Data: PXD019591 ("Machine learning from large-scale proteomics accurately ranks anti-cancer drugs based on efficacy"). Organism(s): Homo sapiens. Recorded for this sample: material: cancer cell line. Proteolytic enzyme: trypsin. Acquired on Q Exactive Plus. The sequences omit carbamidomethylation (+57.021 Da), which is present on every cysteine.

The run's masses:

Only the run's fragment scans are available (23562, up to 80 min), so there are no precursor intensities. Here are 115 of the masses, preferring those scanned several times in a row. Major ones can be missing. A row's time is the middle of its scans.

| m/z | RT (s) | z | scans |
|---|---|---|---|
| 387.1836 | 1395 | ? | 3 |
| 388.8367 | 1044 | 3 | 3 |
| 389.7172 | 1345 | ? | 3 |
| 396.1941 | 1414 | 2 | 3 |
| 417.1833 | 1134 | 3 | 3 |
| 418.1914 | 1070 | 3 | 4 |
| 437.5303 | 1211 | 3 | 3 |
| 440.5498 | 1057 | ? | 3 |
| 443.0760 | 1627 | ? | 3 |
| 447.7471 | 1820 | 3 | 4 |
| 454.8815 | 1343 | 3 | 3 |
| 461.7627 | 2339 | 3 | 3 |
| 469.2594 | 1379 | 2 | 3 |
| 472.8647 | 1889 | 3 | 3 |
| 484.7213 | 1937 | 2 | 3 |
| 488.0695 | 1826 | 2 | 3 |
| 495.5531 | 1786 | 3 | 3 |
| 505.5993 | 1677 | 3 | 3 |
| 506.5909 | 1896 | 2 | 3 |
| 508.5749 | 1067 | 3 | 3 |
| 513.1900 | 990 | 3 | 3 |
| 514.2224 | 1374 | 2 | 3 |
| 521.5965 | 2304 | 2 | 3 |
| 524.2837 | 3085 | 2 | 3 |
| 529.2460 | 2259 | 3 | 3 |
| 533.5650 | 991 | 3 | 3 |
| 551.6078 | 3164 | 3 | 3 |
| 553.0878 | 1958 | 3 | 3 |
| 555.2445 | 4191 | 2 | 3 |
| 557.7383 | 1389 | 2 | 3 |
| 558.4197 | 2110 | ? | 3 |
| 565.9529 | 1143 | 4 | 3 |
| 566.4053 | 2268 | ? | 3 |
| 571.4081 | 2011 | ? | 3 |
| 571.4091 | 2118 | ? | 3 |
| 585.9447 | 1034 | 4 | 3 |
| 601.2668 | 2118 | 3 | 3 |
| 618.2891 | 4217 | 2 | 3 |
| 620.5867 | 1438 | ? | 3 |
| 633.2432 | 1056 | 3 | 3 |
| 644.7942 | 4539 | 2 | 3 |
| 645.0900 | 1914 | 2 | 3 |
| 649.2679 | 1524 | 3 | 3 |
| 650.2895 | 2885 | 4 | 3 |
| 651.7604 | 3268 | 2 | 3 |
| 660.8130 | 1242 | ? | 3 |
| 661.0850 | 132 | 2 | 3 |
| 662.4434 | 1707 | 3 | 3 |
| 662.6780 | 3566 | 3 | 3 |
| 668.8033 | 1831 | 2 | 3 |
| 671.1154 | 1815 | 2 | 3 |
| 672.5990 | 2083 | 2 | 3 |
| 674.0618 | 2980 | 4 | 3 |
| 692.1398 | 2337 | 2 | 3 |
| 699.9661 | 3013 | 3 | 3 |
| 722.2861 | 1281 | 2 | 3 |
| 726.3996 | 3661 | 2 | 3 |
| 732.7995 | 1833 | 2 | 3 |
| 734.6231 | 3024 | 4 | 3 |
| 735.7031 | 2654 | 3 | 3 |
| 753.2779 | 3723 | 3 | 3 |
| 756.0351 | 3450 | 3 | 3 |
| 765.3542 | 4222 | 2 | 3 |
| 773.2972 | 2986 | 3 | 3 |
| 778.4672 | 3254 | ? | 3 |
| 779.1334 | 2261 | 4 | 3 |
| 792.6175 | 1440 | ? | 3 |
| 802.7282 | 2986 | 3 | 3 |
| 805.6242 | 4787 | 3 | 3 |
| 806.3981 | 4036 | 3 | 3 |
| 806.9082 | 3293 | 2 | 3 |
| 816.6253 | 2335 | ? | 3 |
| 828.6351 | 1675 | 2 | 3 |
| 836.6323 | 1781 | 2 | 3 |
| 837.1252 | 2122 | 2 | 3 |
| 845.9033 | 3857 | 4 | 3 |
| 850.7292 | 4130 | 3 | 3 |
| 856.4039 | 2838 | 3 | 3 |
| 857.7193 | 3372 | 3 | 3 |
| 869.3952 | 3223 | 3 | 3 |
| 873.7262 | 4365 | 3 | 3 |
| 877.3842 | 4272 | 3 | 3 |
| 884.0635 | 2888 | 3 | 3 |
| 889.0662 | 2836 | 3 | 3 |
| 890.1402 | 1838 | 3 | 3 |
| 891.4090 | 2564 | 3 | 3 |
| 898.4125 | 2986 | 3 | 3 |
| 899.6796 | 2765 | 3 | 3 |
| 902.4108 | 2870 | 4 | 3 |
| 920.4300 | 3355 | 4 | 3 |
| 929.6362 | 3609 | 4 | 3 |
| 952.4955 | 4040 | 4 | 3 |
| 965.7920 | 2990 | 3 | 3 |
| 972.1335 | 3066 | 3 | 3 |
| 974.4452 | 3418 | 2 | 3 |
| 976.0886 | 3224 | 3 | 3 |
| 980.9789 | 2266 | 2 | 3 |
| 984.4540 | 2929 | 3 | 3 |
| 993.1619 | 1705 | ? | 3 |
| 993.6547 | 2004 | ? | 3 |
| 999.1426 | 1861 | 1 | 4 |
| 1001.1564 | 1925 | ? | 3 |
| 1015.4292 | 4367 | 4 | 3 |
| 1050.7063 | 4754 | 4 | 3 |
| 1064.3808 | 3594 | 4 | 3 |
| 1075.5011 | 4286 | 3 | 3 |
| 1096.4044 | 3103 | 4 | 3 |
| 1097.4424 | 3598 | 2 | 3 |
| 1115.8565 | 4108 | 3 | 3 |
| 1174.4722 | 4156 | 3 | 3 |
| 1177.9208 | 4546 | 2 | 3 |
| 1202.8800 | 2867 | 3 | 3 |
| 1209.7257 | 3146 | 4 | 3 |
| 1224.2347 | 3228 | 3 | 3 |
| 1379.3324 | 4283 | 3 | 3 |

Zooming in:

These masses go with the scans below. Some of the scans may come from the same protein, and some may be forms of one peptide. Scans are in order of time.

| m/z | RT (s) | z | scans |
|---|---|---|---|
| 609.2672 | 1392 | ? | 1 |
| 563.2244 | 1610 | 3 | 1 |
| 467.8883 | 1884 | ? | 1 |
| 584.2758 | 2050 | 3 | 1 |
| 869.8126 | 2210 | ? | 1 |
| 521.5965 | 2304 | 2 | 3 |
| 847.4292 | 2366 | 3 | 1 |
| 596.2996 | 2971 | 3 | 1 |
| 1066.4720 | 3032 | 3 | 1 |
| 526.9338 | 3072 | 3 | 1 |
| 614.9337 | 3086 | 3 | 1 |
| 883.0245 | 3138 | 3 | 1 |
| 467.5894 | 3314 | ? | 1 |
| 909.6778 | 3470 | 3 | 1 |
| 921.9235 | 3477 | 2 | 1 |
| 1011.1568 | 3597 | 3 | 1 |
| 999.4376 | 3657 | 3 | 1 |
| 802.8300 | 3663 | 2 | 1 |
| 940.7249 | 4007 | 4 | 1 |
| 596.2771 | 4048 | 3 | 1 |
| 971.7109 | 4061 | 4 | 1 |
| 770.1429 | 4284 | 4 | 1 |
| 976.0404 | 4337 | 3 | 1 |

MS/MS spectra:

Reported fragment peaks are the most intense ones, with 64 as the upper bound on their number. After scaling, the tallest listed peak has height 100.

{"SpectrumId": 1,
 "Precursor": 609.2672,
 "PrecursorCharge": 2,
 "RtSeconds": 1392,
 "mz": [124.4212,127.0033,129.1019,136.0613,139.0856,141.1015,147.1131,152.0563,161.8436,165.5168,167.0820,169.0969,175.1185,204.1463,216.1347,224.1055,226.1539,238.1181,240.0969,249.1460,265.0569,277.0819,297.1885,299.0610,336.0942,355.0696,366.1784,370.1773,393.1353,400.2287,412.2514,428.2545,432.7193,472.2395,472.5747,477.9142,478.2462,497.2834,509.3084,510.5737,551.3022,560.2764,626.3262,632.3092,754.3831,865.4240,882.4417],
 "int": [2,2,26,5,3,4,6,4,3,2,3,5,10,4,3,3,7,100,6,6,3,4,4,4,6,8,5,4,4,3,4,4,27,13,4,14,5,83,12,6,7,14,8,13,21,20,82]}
Assignment: S[Phospho]PAQQEPPQR
Certainty: 99%
From: AF4/FMR2 family member 1 (AFF1, P51825)
Annotated peaks: 238.1181 [b3-H3PO4], 497.2834 [y4], 882.4417 [y7], 432.7193 [y7-H2O++], 754.3831 [y6], 865.4240 [y7-NH3], 560.2764 [precursor-H3PO4++], 175.1185 [y1], 626.3262 [y5], 336.0942 [b3], 169.0969 [PA internal], 366.1784 [b4-H3PO4], 141.1015 [PA-CO internal], 265.0569 [b2], 400.2287 [y3], 167.0820 [b2-H3PO4]

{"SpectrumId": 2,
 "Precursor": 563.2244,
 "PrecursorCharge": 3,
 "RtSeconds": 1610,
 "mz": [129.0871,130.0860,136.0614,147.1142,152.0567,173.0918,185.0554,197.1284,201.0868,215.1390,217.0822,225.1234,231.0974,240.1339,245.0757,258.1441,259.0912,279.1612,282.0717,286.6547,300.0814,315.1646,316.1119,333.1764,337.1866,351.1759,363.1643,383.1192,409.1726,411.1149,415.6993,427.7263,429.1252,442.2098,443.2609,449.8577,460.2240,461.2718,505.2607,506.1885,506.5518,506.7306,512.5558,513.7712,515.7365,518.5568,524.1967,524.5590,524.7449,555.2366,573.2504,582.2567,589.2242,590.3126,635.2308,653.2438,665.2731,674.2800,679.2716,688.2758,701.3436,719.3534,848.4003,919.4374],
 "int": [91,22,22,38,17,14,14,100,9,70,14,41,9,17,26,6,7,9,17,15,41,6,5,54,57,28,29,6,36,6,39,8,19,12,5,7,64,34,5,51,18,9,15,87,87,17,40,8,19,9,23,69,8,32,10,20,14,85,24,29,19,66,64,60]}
Assignment: EIS[Phospho]DDEAEEEKGEK
Certainty: 99%
From: Heat shock protein HSP 90-beta (HSP90AB1, P08238) (or a close relative)
Annotated peaks: 515.7365 [y9-H2O++], 674.2800 [y12-H3PO4++], 215.1390 [a2], 582.2567 [y10++], 719.3534 [y6], 848.4003 [y7], 460.2240 [y8++], 919.4374 [y8], 333.1764 [y3], 225.1234 [b2-H2O], 415.6993 [y7-H2O++], 147.1142 [y1], 461.2718 [y4], 590.3126 [y5], 351.1759 [y6-H2O++], 245.0757 [DE internal], 573.2504 [y10-H2O++], 130.0860 [y1-NH3], 701.3436 [y6-H2O], 524.7449 [y9++], 286.6547 [y5-H2O++], 173.0918 [EA-CO internal], 217.0822 [DE-CO internal], 201.0868 [EA internal], 231.0974 [EE-CO internal], 259.0912 [EE internal], 258.1441 [y2-H2O], 315.1646 [y3-H2O], 316.1119 [DEA internal], 443.2609 [y4-H2O]

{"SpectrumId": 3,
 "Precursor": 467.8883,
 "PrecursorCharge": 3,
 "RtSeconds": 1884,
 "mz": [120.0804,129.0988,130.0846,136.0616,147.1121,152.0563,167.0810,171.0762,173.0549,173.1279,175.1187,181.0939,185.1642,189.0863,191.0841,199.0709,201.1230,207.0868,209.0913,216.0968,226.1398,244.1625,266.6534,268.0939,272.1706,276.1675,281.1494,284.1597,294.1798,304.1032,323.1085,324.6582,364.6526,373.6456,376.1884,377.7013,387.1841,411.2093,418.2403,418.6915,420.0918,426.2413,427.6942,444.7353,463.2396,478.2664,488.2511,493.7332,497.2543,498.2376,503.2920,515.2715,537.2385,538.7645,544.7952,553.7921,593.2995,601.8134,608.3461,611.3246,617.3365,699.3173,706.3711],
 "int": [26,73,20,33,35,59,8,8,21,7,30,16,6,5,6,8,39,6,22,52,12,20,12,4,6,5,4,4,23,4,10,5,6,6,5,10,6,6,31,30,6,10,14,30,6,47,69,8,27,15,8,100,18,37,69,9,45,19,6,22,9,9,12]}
Assignment: TNLSGRQS[Phospho]PSFK
Certainty: 95%
From: Serine/threonine-protein phosphatase 4 regulatory subunit 3A (PPP4R3A, Q6IN85)
Annotated peaks: 488.2511 [y9-H3PO4++], 544.7952 [y10-H3PO4++], 216.0968 [b2], 478.2664 [y4], 147.1121 [y1], 444.7353 [y8-H3PO4++], 120.0804 [imm(F)], 294.1798 [y2], 611.3246 [b6-H2O], 130.0846 [y1-NH3], 601.8134 [y11-H3PO4++], 537.2385 [y9++], 199.0709 [b2-NH3], 276.1675 [y2-H2O]

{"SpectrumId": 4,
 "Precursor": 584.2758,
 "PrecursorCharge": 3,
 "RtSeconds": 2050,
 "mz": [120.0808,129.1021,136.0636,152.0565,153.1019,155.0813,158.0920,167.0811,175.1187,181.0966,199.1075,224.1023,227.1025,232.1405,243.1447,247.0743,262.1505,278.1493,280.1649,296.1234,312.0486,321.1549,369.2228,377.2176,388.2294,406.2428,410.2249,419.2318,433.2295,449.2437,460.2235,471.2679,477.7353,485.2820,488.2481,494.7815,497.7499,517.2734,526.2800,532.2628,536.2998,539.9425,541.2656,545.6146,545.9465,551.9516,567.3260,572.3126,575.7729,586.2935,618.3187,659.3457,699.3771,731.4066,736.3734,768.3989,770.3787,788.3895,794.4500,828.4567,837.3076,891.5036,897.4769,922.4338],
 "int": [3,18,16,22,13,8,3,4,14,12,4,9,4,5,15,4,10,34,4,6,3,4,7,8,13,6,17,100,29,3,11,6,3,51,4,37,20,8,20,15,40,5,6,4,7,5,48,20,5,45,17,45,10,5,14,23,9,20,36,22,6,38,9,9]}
Assignment: RVTNDIS[Phospho]PESSPGVGR
Certainty: 99%
From: Pericentriolar material 1 protein (PCM1, Q15154)
Annotated peaks: 485.2820 [y5], 586.2935 [b5], 659.3457 [y7], 278.1493 [y6-NH3++], 433.2295 [b8-H3PO4++], 768.3989 [b7-H3PO4], 497.7499 [b9-H3PO4++], 572.3126 [y6], 788.3895 [y8], 243.1447 [y5++], 175.1187 [y1], 388.2294 [y4], 699.3771 [b6], 770.3787 [y8-H2O], 541.2656 [b10-H3PO4++], 471.2679 [b4], 232.1405 [y2], 477.7353 [y10-H3PO4++], 120.0808 [b2-NH3++], 158.0920 [y1-NH3]

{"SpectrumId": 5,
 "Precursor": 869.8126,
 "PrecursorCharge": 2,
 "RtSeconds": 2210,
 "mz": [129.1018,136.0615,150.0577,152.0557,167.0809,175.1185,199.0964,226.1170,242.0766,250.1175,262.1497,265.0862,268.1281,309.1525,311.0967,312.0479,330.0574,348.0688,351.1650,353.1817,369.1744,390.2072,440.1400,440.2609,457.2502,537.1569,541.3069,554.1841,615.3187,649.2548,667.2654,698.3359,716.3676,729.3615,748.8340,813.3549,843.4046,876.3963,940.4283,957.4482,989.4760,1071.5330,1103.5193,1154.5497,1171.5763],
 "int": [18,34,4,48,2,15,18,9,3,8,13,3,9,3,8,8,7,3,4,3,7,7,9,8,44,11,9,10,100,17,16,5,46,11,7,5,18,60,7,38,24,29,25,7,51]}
Assignment: S[Phospho]DGS[Phospho]ENLCTPQQSR
Certainty: 99%
From: Pericentriolar material 1 protein (PCM1, Q15154)
Annotated peaks: 615.3187 [y5], 876.3963 [y7], 716.3676 [y6], 1103.5193 [y9], 989.4760 [y8], 175.1185 [y1], 262.1497 [y2], 390.2072 [y3], 242.0766 [b3-H3PO4]

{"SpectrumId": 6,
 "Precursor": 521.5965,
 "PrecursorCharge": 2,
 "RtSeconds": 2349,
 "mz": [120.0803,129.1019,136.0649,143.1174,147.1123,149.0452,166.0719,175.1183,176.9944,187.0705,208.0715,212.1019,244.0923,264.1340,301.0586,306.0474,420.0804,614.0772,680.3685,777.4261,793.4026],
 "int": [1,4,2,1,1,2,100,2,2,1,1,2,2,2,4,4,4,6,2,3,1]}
Assignment: unknown

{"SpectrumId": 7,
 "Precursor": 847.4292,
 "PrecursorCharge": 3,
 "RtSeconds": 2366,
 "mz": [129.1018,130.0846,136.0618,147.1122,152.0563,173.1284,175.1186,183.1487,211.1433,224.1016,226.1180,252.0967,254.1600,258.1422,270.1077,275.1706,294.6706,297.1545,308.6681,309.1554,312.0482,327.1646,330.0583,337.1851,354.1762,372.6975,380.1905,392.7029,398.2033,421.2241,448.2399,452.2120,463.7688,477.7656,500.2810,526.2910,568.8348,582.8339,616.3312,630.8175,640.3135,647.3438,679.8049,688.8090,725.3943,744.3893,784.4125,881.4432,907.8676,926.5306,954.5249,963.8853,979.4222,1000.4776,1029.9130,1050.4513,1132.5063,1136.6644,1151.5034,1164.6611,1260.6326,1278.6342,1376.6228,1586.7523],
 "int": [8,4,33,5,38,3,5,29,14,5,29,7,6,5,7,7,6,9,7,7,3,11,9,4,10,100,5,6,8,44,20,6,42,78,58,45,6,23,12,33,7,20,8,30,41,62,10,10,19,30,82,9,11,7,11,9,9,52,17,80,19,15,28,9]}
Assignment: RPGHPAQPLPLPQTASS[Phospho]PQPQQK
Certainty: 80%
Not ruled out: RPGHPAQPLPLPQTAS[Phospho]SPQPQQK, 20%
Too few site-determining ions to place the modification firmly.
From: PH domain leucine-rich repeat-containing protein phosphatase 1 (PHLPP1, O60346)
Annotated peaks for the first candidate: 372.6975 [b7++], 954.5249 [b9], 1164.6611 [b11], 477.7656 [b9++], 744.3893 [b7], 500.2810 [y4], 1136.6644 [a11], 526.2910 [b10++], 421.2241 [b8++], 725.3943 [y6], 688.8090 [y12++], 926.5306 [a9], 183.1487 [PL-CO internal], 226.1180 [QP internal], 1376.6228 [y12], 582.8339 [b11++], 448.2399 [b4], 1151.5034 [y10], 1278.6342 [y12-H3PO4], 211.1433 [PL internal], 616.3312 [b6], 327.1646 [PQT internal], 979.4222 [y8], 881.4432 [y8-H3PO4], 354.1762 [QPQ internal], 297.1545 [PAQ internal], 1050.4513 [y9], 1586.7523 [y14], 679.8049 [y12-H2O++], 129.1018 [y1-H2O], 398.2033 [PQTA internal], 309.1554 [PQT-H2O internal], 275.1706 [y2], 308.6681 [b6++], 254.1600 [b2], 258.1422 [y2-NH3], 147.1122 [y1], 130.0846 [y1-NH3]

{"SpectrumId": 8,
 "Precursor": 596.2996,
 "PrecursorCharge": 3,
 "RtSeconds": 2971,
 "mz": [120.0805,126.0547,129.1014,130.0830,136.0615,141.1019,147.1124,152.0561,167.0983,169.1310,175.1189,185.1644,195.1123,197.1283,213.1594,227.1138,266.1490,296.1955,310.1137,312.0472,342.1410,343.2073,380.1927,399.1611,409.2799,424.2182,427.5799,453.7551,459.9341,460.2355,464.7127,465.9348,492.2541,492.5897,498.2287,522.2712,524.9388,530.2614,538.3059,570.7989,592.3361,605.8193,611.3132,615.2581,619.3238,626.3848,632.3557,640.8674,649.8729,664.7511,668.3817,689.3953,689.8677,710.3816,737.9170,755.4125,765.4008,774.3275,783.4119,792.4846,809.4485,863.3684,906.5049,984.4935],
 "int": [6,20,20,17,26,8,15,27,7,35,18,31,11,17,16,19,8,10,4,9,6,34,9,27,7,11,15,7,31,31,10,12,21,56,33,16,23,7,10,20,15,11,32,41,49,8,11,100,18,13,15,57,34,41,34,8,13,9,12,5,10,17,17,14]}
Assignment: QRAS[Phospho]LSSAPVVLVGDHA
Certainty: 50%
Not ruled out: QRASLS[Phospho]SAPVVLVGDHA, 30%; QRASLSS[Phospho]APVVLVGDHA, 15%
Too few site-determining ions to place the modification firmly.
From: MAP kinase-interacting serine/threonine-protein kinase 2 (MKNK2, Q9HBH9)
Annotated peaks for the first candidate: 710.3816 [y7], 498.2287 [y5], 611.3132 [y6], 399.1611 [y4], 227.1138 [y2], 863.3684 [b8-H2O], 906.5049 [y9], 783.4119 [b8-H3PO4], 538.3059 [b5-H3PO4], 809.4485 [y8], 453.7551 [y9++], 342.1410 [y3]

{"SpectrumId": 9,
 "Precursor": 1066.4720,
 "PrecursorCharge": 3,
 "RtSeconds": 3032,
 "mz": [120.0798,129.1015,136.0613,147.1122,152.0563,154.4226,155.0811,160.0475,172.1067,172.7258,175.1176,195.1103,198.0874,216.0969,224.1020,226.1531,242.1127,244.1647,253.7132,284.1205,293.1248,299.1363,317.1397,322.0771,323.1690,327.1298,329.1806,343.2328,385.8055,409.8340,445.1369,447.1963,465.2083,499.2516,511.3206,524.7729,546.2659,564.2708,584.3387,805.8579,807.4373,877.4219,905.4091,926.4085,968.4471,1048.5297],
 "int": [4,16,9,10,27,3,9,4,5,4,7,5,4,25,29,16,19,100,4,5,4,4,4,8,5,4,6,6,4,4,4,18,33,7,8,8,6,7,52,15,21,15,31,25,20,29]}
Assignment: TNLTSQSSTTNLPGSPGS[Phospho]PGSPGSPGS[Phospho]PGSVPK
Certainty: 45%
Not ruled out: TNLTSQSSTTNLPGSPGSPGS[Phospho]PGSPGS[Phospho]PGSVPK, 35%; TNLTSQSSTTNLPGS[Phospho]PGSPGSPGSPGS[Phospho]PGSVPK, 10%
Too few site-determining ions to place the modification firmly.
From: Serine/threonine-protein phosphatase 4 regulatory subunit 3A (PPP4R3A, Q6IN85)
Annotated peaks for the first candidate: 244.1647 [y2], 584.3387 [y6], 905.4091 [y9], 1048.5297 [y12-H3PO4], 224.1020 [PGS-H2O internal], 216.0969 [b2], 926.4085 [y21-H3PO4++], 807.4373 [y9-H3PO4], 242.1127 [PGS internal], 226.1531 [y2-H2O], 129.1015 [y1-H2O], 805.8579 [y18-H3PO4++], 147.1122 [y1], 155.0811 [PG internal], 322.0771 [PGS[Phospho] internal], 524.7729 [y12-H3PO4++], 499.2516 [b5-H2O], 343.2328 [y3], 329.1806 [b3], 299.1363 [GSPG internal], 198.0874 [b2-H2O]

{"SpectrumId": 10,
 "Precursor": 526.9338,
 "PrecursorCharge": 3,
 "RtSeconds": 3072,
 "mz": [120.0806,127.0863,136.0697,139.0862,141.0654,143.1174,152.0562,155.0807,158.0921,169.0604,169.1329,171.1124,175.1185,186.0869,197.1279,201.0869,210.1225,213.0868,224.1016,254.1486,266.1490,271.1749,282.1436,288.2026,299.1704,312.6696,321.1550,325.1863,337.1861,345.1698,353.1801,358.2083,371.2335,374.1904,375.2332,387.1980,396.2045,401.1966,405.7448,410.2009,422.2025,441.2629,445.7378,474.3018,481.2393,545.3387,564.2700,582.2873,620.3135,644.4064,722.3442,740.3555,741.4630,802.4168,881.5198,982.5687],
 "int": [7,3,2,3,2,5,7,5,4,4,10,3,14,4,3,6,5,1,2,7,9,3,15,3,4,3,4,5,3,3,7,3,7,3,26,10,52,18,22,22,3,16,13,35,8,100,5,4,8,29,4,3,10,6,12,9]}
Assignment: QGLAETAS[Phospho]PVAVSLR
Certainty: 99%
From: Pericentriolar material 1 protein (PCM1, Q15154)
Annotated peaks: 545.3387 [y5], 474.3018 [y4], 644.4064 [y6], 375.2332 [y3], 405.7448 [y8-H3PO4++], 441.2629 [y9-H3PO4++], 282.1436 [b3-NH3], 175.1185 [y1], 881.5198 [y9-H3PO4], 741.4630 [y7], 169.1329 [PV-CO internal], 982.5687 [y10-H3PO4], 481.2393 [b5-H2O], 353.1801 [b4-NH3], 371.2335 [y7++], 201.0869 [AE internal], 143.1174 [GL-CO internal], 299.1704 [b3], 582.2873 [b6-H2O], 169.0604 [b2-NH3], 158.0921 [a2], 186.0869 [b2], 358.2083 [y3-NH3], 171.1124 [GL internal], 271.1749 [a3], 740.3555 [b8-H3PO4], 288.2026 [y2], 197.1279 [PV internal]

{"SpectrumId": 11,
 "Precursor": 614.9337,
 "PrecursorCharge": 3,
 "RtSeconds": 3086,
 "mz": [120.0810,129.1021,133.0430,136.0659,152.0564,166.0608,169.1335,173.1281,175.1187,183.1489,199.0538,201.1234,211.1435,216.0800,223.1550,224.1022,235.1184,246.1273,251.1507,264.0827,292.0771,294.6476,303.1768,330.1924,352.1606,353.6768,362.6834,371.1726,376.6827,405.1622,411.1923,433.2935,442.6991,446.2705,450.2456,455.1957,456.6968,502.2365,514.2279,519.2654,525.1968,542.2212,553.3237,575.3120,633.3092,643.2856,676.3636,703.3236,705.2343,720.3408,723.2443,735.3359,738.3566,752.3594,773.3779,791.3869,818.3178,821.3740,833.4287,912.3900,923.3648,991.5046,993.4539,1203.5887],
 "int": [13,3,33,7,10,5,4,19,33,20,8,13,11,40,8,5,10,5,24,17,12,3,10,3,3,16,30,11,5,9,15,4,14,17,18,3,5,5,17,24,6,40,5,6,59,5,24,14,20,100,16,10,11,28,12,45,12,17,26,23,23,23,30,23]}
Assignment: CMLHPICLSNS[Phospho]FQR
Certainty: 99%
From: PH domain leucine-rich repeat-containing protein phosphatase 1 (PHLPP1, O60346)
Annotated peaks: 720.3408 [y6-H3PO4], 633.3092 [y5-H3PO4], 542.2212 [b4], 175.1187 [y1], 133.0430 [a1], 993.4539 [y8-H3PO4], 752.3594 [b6], 833.4287 [y7-H3PO4], 519.2654 [y4-H3PO4], 251.1507 [LH internal], 912.3900 [b7], 1203.5887 [y10-H3PO4], 183.1489 [PI-CO internal], 173.1281 [LS-CO internal], 450.2456 [y3], 264.0827 [a2], 514.2279 [a4], 120.0810 [imm(F)], 201.1234 [LS internal], 292.0771 [b2], 818.3178 [y6], 211.1435 [PI internal], 371.1726 [PIC internal], 303.1768 [y2], 235.1184 [HP internal], 405.1622 [b3], 223.1550 [LH-CO internal], 456.6968 [b7++], 376.6827 [b6++]

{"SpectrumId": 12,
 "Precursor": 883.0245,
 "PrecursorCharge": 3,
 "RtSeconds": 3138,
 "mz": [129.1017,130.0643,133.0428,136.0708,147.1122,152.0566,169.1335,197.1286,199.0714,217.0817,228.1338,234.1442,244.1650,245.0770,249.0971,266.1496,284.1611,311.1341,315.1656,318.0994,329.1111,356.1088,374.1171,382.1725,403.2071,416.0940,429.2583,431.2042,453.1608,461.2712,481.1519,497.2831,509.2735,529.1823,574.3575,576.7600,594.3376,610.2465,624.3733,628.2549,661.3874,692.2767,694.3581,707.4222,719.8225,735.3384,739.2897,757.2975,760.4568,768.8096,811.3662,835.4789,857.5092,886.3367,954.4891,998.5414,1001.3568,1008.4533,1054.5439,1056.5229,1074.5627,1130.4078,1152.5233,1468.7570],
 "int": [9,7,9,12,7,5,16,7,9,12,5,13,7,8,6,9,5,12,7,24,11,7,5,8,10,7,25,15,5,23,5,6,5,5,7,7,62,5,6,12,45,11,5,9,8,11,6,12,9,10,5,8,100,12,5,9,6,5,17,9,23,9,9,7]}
Assignment: SDIS[Phospho]DQEEDEESEGCPVSINLSK
Certainty: 55%
Not ruled out: S[Phospho]DISDQEEDEESEGCPVSINLSK, 45%
Too few site-determining ions to place the modification firmly.
From: Pericentriolar material 1 protein (PCM1, Q15154)
Annotated peaks for the first candidate: 857.5092 [y8], 661.3874 [y6], 429.2583 [y8++], 1074.5627 [y10], 461.2712 [y4], 234.1442 [y2], 628.2549 [b6-H3PO4], 757.2975 [b7-H3PO4], 886.3367 [b8-H3PO4], 133.0428 [imm(C(cam))], 1130.4078 [b10-H3PO4], 760.4568 [y7], 129.1017 [y1-H2O], 266.1496 [PVS-H2O internal], 356.1088 [EED-H2O internal], 315.1656 [SIN internal], 574.3575 [y5], 147.1122 [y1], 624.3733 [PVSINL internal], 284.1611 [PVS internal], 509.2735 [y9++], 374.1171 [EED internal]

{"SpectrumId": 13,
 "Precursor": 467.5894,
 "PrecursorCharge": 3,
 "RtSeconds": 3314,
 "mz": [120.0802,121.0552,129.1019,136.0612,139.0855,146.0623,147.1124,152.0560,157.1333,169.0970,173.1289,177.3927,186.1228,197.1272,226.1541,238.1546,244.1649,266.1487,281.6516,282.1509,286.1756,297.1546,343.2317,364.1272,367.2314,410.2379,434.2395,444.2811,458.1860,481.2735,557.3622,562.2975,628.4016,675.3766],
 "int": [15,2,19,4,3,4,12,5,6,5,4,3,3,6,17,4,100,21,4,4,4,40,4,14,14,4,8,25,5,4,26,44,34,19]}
Assignment: S[Phospho]PVPAQIAITVPK
Certainty: 99%
From: Eukaryotic translation initiation factor 4 gamma 3 (EIF4G3, O43432)
Annotated peaks: 244.1649 [y2], 562.2975 [b6-H3PO4], 297.1546 [PAQ internal], 628.4016 [y6], 557.3622 [y5], 444.2811 [y4], 266.1487 [b3-H3PO4], 129.1019 [y1-H2O], 675.3766 [b7-H3PO4], 226.1541 [y2-H2O], 364.1272 [b3], 147.1124 [y1], 434.2395 [b5-H3PO4], 197.1272 [PV internal], 169.0970 [PA internal], 481.2735 [PAQIA internal], 343.2317 [y3], 410.2379 [PAQI internal], 286.1756 [AIT internal]

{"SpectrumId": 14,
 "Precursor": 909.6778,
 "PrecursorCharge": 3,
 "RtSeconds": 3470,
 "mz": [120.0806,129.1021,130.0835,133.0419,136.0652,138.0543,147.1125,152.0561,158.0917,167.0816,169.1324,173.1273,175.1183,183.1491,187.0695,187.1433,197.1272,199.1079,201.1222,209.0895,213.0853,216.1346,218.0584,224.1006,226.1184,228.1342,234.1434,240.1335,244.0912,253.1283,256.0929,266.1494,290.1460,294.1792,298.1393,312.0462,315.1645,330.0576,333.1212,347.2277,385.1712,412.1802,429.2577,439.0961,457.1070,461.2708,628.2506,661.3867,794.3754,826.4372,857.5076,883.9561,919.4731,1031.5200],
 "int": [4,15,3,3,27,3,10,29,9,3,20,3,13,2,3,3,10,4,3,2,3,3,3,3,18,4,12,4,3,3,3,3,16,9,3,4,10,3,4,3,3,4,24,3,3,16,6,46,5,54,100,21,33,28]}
Assignment: SDIS[Phospho]DQEEDEES[Phospho]EGCPVSINLSK
Certainty: 45%
Not ruled out: S[Phospho]DISDQEEDEES[Phospho]EGCPVSINLSK, 45%
Too few site-determining ions to place the modification firmly.
From: Pericentriolar material 1 protein (PCM1, Q15154)
Annotated peaks for the first candidate: 857.5076 [y8], 661.3867 [y6], 429.2577 [y8++], 461.2708 [y4], 129.1021 [y1-H2O], 234.1434 [y2], 147.1125 [y1], 315.1645 [SIN internal], 628.2506 [b6-H3PO4], 385.1712 [b4-H3PO4], 347.2277 [y3], 216.1346 [y2-H2O], 133.0419 [imm(C(cam))], 298.1393 [b3-H2O]

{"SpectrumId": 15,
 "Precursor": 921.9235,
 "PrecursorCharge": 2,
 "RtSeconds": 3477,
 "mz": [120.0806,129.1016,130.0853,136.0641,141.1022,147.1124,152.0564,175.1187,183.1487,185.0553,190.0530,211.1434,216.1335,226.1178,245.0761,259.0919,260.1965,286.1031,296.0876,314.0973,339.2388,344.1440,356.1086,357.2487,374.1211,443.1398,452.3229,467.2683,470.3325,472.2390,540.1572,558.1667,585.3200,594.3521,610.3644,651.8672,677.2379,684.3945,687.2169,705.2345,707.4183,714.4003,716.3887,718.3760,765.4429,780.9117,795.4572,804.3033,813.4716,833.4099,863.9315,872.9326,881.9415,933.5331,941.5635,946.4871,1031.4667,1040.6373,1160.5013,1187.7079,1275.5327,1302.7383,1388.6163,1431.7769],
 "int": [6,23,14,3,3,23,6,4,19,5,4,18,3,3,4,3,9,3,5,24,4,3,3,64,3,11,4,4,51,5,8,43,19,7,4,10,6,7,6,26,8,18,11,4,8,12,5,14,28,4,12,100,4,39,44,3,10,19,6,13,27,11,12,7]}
Assignment: S[Phospho]DEEDFVKVEDLPLK
Certainty: 99%
From: Pericentriolar material 1 protein (PCM1, Q15154)
Annotated peaks: 872.9326 [precursor-H3PO4++], 357.2487 [y3], 470.3325 [y4], 941.5635 [y8], 558.1667 [b5-H3PO4], 813.4716 [y7], 1275.5327 [b11-H3PO4], 705.2345 [b6-H3PO4], 314.0973 [b3-H3PO4], 129.1016 [y1-H2O], 147.1124 [y1], 1040.6373 [y9], 183.1487 [LP-CO internal], 714.4003 [y6], 211.1434 [LP internal], 804.3033 [b7-H3PO4], 130.0853 [y1-NH3], 1187.7079 [y10], 780.9117 [y13++], 1388.6163 [b12-H3PO4], 1302.7383 [y11], 716.3887 [y12++], 443.1398 [b4-H3PO4], 651.8672 [y11++], 1031.4667 [b9-H3PO4], 260.1965 [y2], 1431.7769 [y12], 594.3521 [y10++], 1160.5013 [b10-H3PO4], 120.0806 [imm(F)], 795.4572 [y7-H2O], 185.0553 [b2-H3PO4], 472.2390 [KVED internal], 245.0761 [DE internal], 339.2388 [y3-H2O], 452.3229 [y4-H2O], 356.1086 [DEE-H2O internal], 344.1440 [VED internal], 374.1211 [DEE internal], 259.0919 [EE internal]

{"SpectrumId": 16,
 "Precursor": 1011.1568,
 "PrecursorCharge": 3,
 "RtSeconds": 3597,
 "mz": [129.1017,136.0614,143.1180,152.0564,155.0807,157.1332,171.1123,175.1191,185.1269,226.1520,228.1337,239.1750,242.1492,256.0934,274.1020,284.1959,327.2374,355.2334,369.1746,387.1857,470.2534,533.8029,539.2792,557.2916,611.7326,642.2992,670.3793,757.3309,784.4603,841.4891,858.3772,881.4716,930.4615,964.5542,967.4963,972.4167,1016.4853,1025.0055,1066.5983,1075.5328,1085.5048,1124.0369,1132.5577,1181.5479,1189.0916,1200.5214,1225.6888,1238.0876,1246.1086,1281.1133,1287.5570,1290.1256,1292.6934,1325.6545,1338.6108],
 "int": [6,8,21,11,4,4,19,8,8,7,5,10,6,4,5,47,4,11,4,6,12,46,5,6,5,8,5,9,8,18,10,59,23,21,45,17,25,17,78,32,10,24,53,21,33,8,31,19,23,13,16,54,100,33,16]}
Assignment: GLLASDLNTDGDMRVT[Phospho]PEPGAGPTQGLLR
Certainty: 99%
From: Transcriptional repressor p66-alpha (GATAD2A, Q86YP4)
Annotated peaks: 1292.6934 [y13], 1066.5983 [y11], 881.4716 [y17-H3PO4++], 1290.1256 [y25-H3PO4++], 1132.5577 [y22-H3PO4++], 284.1959 [b3], 533.8029 [y11++], 967.4963 [y19-H3PO4++], 1325.6545 [y26-H3PO4++], 1189.0916 [y23-H3PO4++], 1016.4853 [y19++], 1124.0369 [b23-H3PO4++], 930.4615 [y17++], 1181.5479 [y22++], 143.1180 [a2], 171.1123 [b2], 1238.0876 [y23++], 841.4891 [y8], 1025.0055 [y20-H3PO4++], 355.2334 [b4], 175.1191 [y1], 784.4603 [y7], 185.1269 [LA internal], 557.2916 [b6], 387.1857 [LASD internal], 539.2792 [b6-H2O], 670.3793 [b7], 228.1337 [LN internal], 274.1020 [ASD internal], 155.0807 [PG internal], 256.0934 [ASD-H2O internal], 327.2374 [a4], 157.1332 [LA-CO internal]

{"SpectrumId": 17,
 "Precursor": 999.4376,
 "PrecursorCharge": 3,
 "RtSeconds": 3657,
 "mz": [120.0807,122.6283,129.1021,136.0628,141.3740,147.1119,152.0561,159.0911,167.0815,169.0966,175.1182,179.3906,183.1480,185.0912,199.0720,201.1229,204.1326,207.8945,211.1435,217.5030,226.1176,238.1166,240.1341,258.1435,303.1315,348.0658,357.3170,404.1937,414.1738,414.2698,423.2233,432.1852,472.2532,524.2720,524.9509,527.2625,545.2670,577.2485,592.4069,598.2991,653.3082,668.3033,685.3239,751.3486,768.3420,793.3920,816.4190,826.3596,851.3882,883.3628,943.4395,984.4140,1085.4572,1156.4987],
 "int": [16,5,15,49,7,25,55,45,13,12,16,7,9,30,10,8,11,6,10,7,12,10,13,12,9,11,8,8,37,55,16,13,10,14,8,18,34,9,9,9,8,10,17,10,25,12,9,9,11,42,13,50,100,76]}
Assignment: SGTWIASNSELTPS[Phospho]ESLATTDDETFEK
Certainty: 30%
Not ruled out: SGTWIASNSELT[Phospho]PSESLATTDDETFEK, 25%; SGTWIASNSELTPSES[Phospho]LATTDDETFEK, 20%; SGTWIASNS[Phospho]ELTPSESLATTDDETFEK, 5%
Too few site-determining ions to place the modification firmly.
From: Pericentriolar material 1 protein (PCM1, Q15154)
Annotated peaks for the first candidate: 1085.4572 [y9], 1156.4987 [y10], 984.4140 [y8], 159.0911 [imm(W)], 883.3628 [y7], 414.1738 [b4-H2O], 545.2670 [b5], 147.1119 [y1], 768.3420 [y6], 527.2625 [b5-H2O], 685.3239 [b7-H2O], 120.0807 [imm(F)], 423.2233 [y3], 129.1021 [y1-H2O], 524.2720 [y4], 432.1852 [b4], 258.1435 [y2-H2O], 472.2532 [TWIA internal], 598.2991 [b6-H2O], 826.3596 [y15-H3PO4++], 404.1937 [a4], 653.3082 [y5], 201.1229 [SL internal]

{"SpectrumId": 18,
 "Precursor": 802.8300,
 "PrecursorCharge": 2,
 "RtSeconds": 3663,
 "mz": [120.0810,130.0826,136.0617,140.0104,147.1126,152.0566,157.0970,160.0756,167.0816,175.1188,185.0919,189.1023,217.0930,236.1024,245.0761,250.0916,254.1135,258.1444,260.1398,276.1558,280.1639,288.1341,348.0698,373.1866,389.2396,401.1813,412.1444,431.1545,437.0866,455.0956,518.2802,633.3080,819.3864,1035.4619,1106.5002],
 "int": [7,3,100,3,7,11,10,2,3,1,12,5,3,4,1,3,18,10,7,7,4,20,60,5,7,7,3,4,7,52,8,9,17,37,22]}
Assignment: SPS[Phospho]FASEWDEIEK
Certainty: 80%
Not ruled out: S[Phospho]PSFASEWDEIEK, 15%
Too few site-determining ions to place the modification firmly.
From: Ankyrin repeat and SAM domain-containing protein 1A (ANKS1A, Q92625)
Annotated peaks for the first candidate: 1035.4619 [y8], 1106.5002 [y9], 254.1135 [b3-H3PO4], 819.3864 [y6], 185.0919 [b2], 258.1444 [y2-H2O], 157.0970 [a2], 633.3080 [y5], 518.2802 [y4], 389.2396 [y3], 401.1813 [b4-H3PO4], 120.0810 [imm(F)], 147.1126 [y1], 276.1558 [y2], 431.1545 [EWD internal], 167.0816 [b2-H2O]

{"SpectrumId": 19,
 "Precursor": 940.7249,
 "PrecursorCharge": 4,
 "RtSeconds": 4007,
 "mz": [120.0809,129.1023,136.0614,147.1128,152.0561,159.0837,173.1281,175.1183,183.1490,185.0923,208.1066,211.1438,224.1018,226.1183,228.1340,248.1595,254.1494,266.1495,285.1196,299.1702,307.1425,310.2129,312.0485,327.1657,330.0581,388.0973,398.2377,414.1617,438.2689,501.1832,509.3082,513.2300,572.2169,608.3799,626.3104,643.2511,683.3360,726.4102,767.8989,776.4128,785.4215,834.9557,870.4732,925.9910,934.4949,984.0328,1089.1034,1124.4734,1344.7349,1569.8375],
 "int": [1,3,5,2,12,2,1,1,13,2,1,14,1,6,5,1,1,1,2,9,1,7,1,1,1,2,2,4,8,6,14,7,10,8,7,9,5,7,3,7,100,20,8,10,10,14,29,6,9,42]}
Assignment: S[Phospho]ASGEVLGSWGGSGGTIPIVQAVPQGAETPRPLFQTK
Certainty: 50%
Not ruled out: SAS[Phospho]GEVLGSWGGSGGTIPIVQAVPQGAETPRPLFQTK, 35%
Too few site-determining ions to place the modification firmly.
From: Protein Shroom1 (SHROOM1, Q2M3G4)
Annotated peaks for the first candidate: 785.4215 [y14++], 1569.8375 [y14], 1089.1034 [y20++], 834.9557 [y15++], 509.3082 [PIVQA internal], 211.1438 [IP internal], 984.0328 [y18++], 183.1490 [IP-CO internal], 934.4949 [y17++], 925.9910 [y17-NH3++], 1344.7349 [y12], 299.1702 [VQA internal], 608.3799 [PIVQAV internal], 870.4732 [y16++], 438.2689 [PIVQ internal], 310.2129 [PIV internal], 513.2300 [b6-H3PO4], 626.3104 [b7-H3PO4], 776.4128 [y14-H2O++], 726.4102 [y20+++], 226.1183 [PQ internal], 683.3360 [b8-H3PO4], 228.1340 [VQ internal], 414.1617 [b5-H3PO4], 129.1023 [y1-H2O], 285.1196 [b4-H3PO4], 147.1128 [y1], 398.2377 [VQAV internal], 120.0809 [imm(F)], 248.1595 [y2]

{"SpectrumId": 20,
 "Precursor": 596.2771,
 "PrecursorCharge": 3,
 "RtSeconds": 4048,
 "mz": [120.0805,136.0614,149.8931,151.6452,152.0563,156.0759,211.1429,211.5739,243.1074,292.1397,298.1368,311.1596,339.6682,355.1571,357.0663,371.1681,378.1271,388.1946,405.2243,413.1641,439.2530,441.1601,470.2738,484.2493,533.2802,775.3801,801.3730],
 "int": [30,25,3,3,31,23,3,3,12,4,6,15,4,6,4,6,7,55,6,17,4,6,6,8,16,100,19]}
Assignment: AGLS[Phospho]LDDFIPGHLQSH
Certainty: 99%
From: Vinexin (SORBS3, O60504)
Annotated peaks: 775.3801 [y7], 388.1946 [y7++], 120.0805 [imm(F)], 156.0759 [y1], 801.3730 [b8-H3PO4], 533.2802 [PGHLQ internal], 311.1596 [y5++], 243.1074 [y2], 484.2493 [y4], 378.1271 [DDF internal], 371.1681 [y3], 405.2243 [IPGH internal], 339.6682 [y6++], 292.1397 [PGH internal], 211.1429 [IP internal]

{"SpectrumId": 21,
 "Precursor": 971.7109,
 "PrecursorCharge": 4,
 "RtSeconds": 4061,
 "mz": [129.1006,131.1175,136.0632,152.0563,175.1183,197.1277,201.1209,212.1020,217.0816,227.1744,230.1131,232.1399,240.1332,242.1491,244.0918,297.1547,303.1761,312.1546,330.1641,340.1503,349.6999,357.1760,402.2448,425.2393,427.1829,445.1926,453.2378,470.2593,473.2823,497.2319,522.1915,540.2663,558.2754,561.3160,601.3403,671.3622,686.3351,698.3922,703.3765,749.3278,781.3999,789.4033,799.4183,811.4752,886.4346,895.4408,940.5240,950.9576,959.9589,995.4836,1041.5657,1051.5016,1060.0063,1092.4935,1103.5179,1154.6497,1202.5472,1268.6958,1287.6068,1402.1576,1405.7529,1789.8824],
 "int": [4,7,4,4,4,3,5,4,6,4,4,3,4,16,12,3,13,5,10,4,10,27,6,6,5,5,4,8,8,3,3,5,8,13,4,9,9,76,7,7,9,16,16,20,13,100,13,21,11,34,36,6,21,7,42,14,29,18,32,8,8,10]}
Assignment: LQDISELLATGAGLS[Phospho]ESEAEPDGDHNITELPQAVAGR
Certainty: 85%
Not ruled out: LQDISELLATGAGLSES[Phospho]EAEPDGDHNITELPQAVAGR, 10%
Too few site-determining ions to place the modification firmly.
From: Suppressor of SWI4 1 homolog (PPAN, Q9NQ55)
Annotated peaks for the first candidate: 895.4408 [y17++], 698.3922 [y7], 1103.5179 [y21++], 1041.5657 [y10], 995.4836 [y19++], 1287.6068 [y25-H3PO4++], 1202.5472 [y23-H3PO4++], 357.1760 [b3], 1060.0063 [y20++], 950.9576 [y18-H2O++], 811.4752 [y8], 1268.6958 [y12], 242.1491 [b2], 789.4033 [y15++], 799.4183 [b7], 1154.6497 [y11], 940.5240 [y9], 303.1761 [y3], 886.4346 [y17-H2O++], 244.0918 [QD internal], 959.9589 [y18++], 349.6999 [y7++], 1789.8824 [y17], 330.1641 [ISE internal], 686.3351 [b6], 781.3999 [b7-H2O], 473.2823 [y5], 1405.7529 [y13], 470.2593 [b4], 1402.1576 [y28-H3PO4++], 703.3765 [y13++], 217.0816 [SE internal], 402.2448 [y4], 540.2663 [b5-NH3], 427.1829 [EAEP internal], 312.1546 [ISE-H2O internal], 445.1926 [DISE internal], 201.1209 [IS internal], 340.1503 [b3-NH3], 227.1744 [LL internal], 601.3403 [y6], 212.1020 [ATG-H2O internal], 175.1183 [y1], 453.2378 [b4-NH3], 230.1131 [ATG internal], 297.1547 [PQA internal], 232.1399 [y2], 522.1915 [PDGDH internal]

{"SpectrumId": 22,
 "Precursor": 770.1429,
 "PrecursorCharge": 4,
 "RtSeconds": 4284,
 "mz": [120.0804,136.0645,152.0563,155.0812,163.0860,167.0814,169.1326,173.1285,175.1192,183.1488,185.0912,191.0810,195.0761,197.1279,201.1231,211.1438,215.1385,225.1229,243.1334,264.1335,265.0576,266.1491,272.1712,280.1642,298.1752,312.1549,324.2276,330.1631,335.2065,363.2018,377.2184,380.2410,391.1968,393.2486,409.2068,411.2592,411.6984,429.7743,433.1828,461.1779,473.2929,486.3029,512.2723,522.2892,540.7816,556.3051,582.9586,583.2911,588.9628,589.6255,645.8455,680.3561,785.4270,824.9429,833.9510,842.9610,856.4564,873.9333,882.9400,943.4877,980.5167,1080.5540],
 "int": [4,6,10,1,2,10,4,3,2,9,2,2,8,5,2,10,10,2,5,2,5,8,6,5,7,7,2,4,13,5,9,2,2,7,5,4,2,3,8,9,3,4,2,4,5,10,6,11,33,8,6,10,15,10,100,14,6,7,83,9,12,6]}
Assignment: ELSPLISLPS[Phospho]PVPPLS[Phospho]PIHSNQQTLPR
Certainty: 45%
Not ruled out: ELSPLIS[Phospho]LPSPVPPLS[Phospho]PIHSNQQTLPR, 25%; ELS[Phospho]PLISLPSPVPPLS[Phospho]PIHSNQQTLPR, 15%
Too few site-determining ions to place the modification firmly.
From: AF4/FMR2 family member 1 (AFF1, P51825)
Annotated peaks for the first candidate: 833.9510 [y15-H3PO4++], 882.9400 [y15++], 588.9628 [y15+++], 785.4270 [y14-H3PO4++], 680.3561 [y12-H3PO4++], 167.0814 [SP-H2O internal], 215.1385 [a2], 211.1438 [PL internal], 461.1779 [PS[Phospho]PV internal], 943.4877 [y8], 183.1488 [PL-CO internal], 873.9333 [y15-H2O++], 312.1549 [b3-H2O], 298.1752 [LSP internal], 645.8455 [y11++], 272.1712 [y2], 856.4564 [y7], 1080.5540 [y9], 540.7816 [y9++], 265.0576 [PS[Phospho] internal], 363.2018 [y6-NH3++], 280.1642 [LSP-H2O internal], 409.2068 [b4-H2O], 243.1334 [b2], 197.1279 [PV internal], 169.1326 [PV-CO internal], 411.2592 [LSPL internal], 486.3029 [y4], 522.2892 [b5-H2O], 330.1631 [b3], 173.1285 [LS-CO internal], 185.0912 [SP internal], 225.1229 [b2-H2O], 324.2276 [PLI internal], 201.1231 [LS internal], 175.1192 [y1]

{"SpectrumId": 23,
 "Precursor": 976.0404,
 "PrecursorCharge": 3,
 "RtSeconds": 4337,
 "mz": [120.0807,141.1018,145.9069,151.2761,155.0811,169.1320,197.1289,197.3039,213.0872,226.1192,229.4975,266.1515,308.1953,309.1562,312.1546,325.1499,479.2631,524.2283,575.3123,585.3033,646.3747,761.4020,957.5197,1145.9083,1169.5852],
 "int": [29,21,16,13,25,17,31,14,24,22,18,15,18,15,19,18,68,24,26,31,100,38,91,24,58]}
Assignment: QFDEES[Phospho]LES[Phospho]FS[Phospho]SMPDPVDPTTVTK
Certainty: 20%
Not ruled out: QFDEES[Phospho]LES[Phospho]FSS[Phospho]MPDPVDPTTVTK, 15%; QFDEES[Phospho]LESFS[Phospho]S[Phospho]MPDPVDPTTVTK, 15%; QFDEESLES[Phospho]FS[Phospho]S[Phospho]MPDPVDPTTVTK, 10%
Too few site-determining ions to place the modification firmly.
From: Pericentriolar material 1 protein (PCM1, Q15154), if the peptide is right
Annotated peaks for the first candidate: 646.3747 [y6], 957.5197 [y9], 479.2631 [y9++], 761.4020 [y7], 585.3033 [y11++], 197.1289 [PV internal], 120.0807 [imm(F)], 213.0872 [PD internal], 524.2283 [PDPVD internal], 312.1546 [DPV internal], 169.1320 [PV-CO internal]

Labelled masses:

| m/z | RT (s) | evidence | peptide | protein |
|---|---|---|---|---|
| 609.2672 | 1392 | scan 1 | S[Phospho]PAQQEPPQR | AFF1 |
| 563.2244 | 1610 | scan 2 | EIS[Phospho]DDEAEEEKGEK | HSP90AB1 (or a close relative) |
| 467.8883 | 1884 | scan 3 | TNLSGRQS[Phospho]PSFK | PPP4R3A |
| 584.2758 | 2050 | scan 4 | RVTNDIS[Phospho]PESSPGVGR | PCM1 |
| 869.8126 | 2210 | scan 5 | S[Phospho]DGS[Phospho]ENLCTPQQSR | PCM1 |
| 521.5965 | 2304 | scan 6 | not assigned | - |
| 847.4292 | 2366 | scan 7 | RPGHPAQPLPLPQTASS[Phospho]PQPQQK (site uncertain) | PHLPP1 |
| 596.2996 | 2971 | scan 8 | QRAS[Phospho]LSSAPVVLVGDHA (site uncertain) | MKNK2 |
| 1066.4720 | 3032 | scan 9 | TNLTSQSSTTNLPGSPGS[Phospho]PGSPGSPGS[Phospho]PGSVPK (site uncertain) | PPP4R3A |
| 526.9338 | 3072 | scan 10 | QGLAETAS[Phospho]PVAVSLR | PCM1 |
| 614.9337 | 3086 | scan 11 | CMLHPICLSNS[Phospho]FQR | PHLPP1 |
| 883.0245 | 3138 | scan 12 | SDIS[Phospho]DQEEDEESEGCPVSINLSK (site uncertain) | PCM1 |
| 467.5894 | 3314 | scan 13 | S[Phospho]PVPAQIAITVPK | EIF4G3 |
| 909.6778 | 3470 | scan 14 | SDIS[Phospho]DQEEDEES[Phospho]EGCPVSINLSK (site uncertain) | PCM1 |
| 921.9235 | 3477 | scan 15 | S[Phospho]DEEDFVKVEDLPLK | PCM1 |
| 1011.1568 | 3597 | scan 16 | GLLASDLNTDGDMRVT[Phospho]PEPGAGPTQGLLR | GATAD2A |
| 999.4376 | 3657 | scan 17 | SGTWIASNSELTPS[Phospho]ESLATTDDETFEK (site uncertain) | PCM1 |
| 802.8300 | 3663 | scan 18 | SPS[Phospho]FASEWDEIEK (site uncertain) | ANKS1A |
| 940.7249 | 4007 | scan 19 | S[Phospho]ASGEVLGSWGGSGGTIPIVQAVPQGAETPRPLFQTK (site uncertain) | SHROOM1 |
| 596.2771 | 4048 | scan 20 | AGLS[Phospho]LDDFIPGHLQSH | SORBS3 |
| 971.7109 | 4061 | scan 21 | LQDISELLATGAGLS[Phospho]ESEAEPDGDHNITELPQAVAGR (site uncertain) | PPAN |
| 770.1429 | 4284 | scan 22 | ELSPLISLPS[Phospho]PVPPLS[Phospho]PIHSNQQTLPR (site uncertain) | AFF1 |
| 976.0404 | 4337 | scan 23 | QFDEES[Phospho]LES[Phospho]FS[Phospho]SMPDPVDPTTVTK (only a guess) | PCM1, if the peptide is right |

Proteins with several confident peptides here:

- Scans 1 and 22: 2 peptides of AF4/FMR2 family member 1 (AFF1, P51825). These scans cover residues 197-223 and 588-597 of its 1210 residues.
- Scans 3 and 9: 2 peptides of Serine/threonine-protein phosphatase 4 regulatory subunit 3A (PPP4R3A, Q6IN85). These scans cover residues 734-745 and 754-786 of its 833 residues.
- Scans 4, 5, 10, 12, 14, 15 and 17: 6 peptides of Pericentriolar material 1 protein (PCM1, Q15154). These scans cover residues 59-74, 854-882, 1449-1475, 1765-1787 and 1958-1972 of its 2024 residues. Scan 23 may belong here too.
- Scans 7 and 11: 2 peptides of PH domain leucine-rich repeat-containing protein phosphatase 1 (PHLPP1, O60346). These scans cover residues 396-418 and 1516-1529 of its 1717 residues.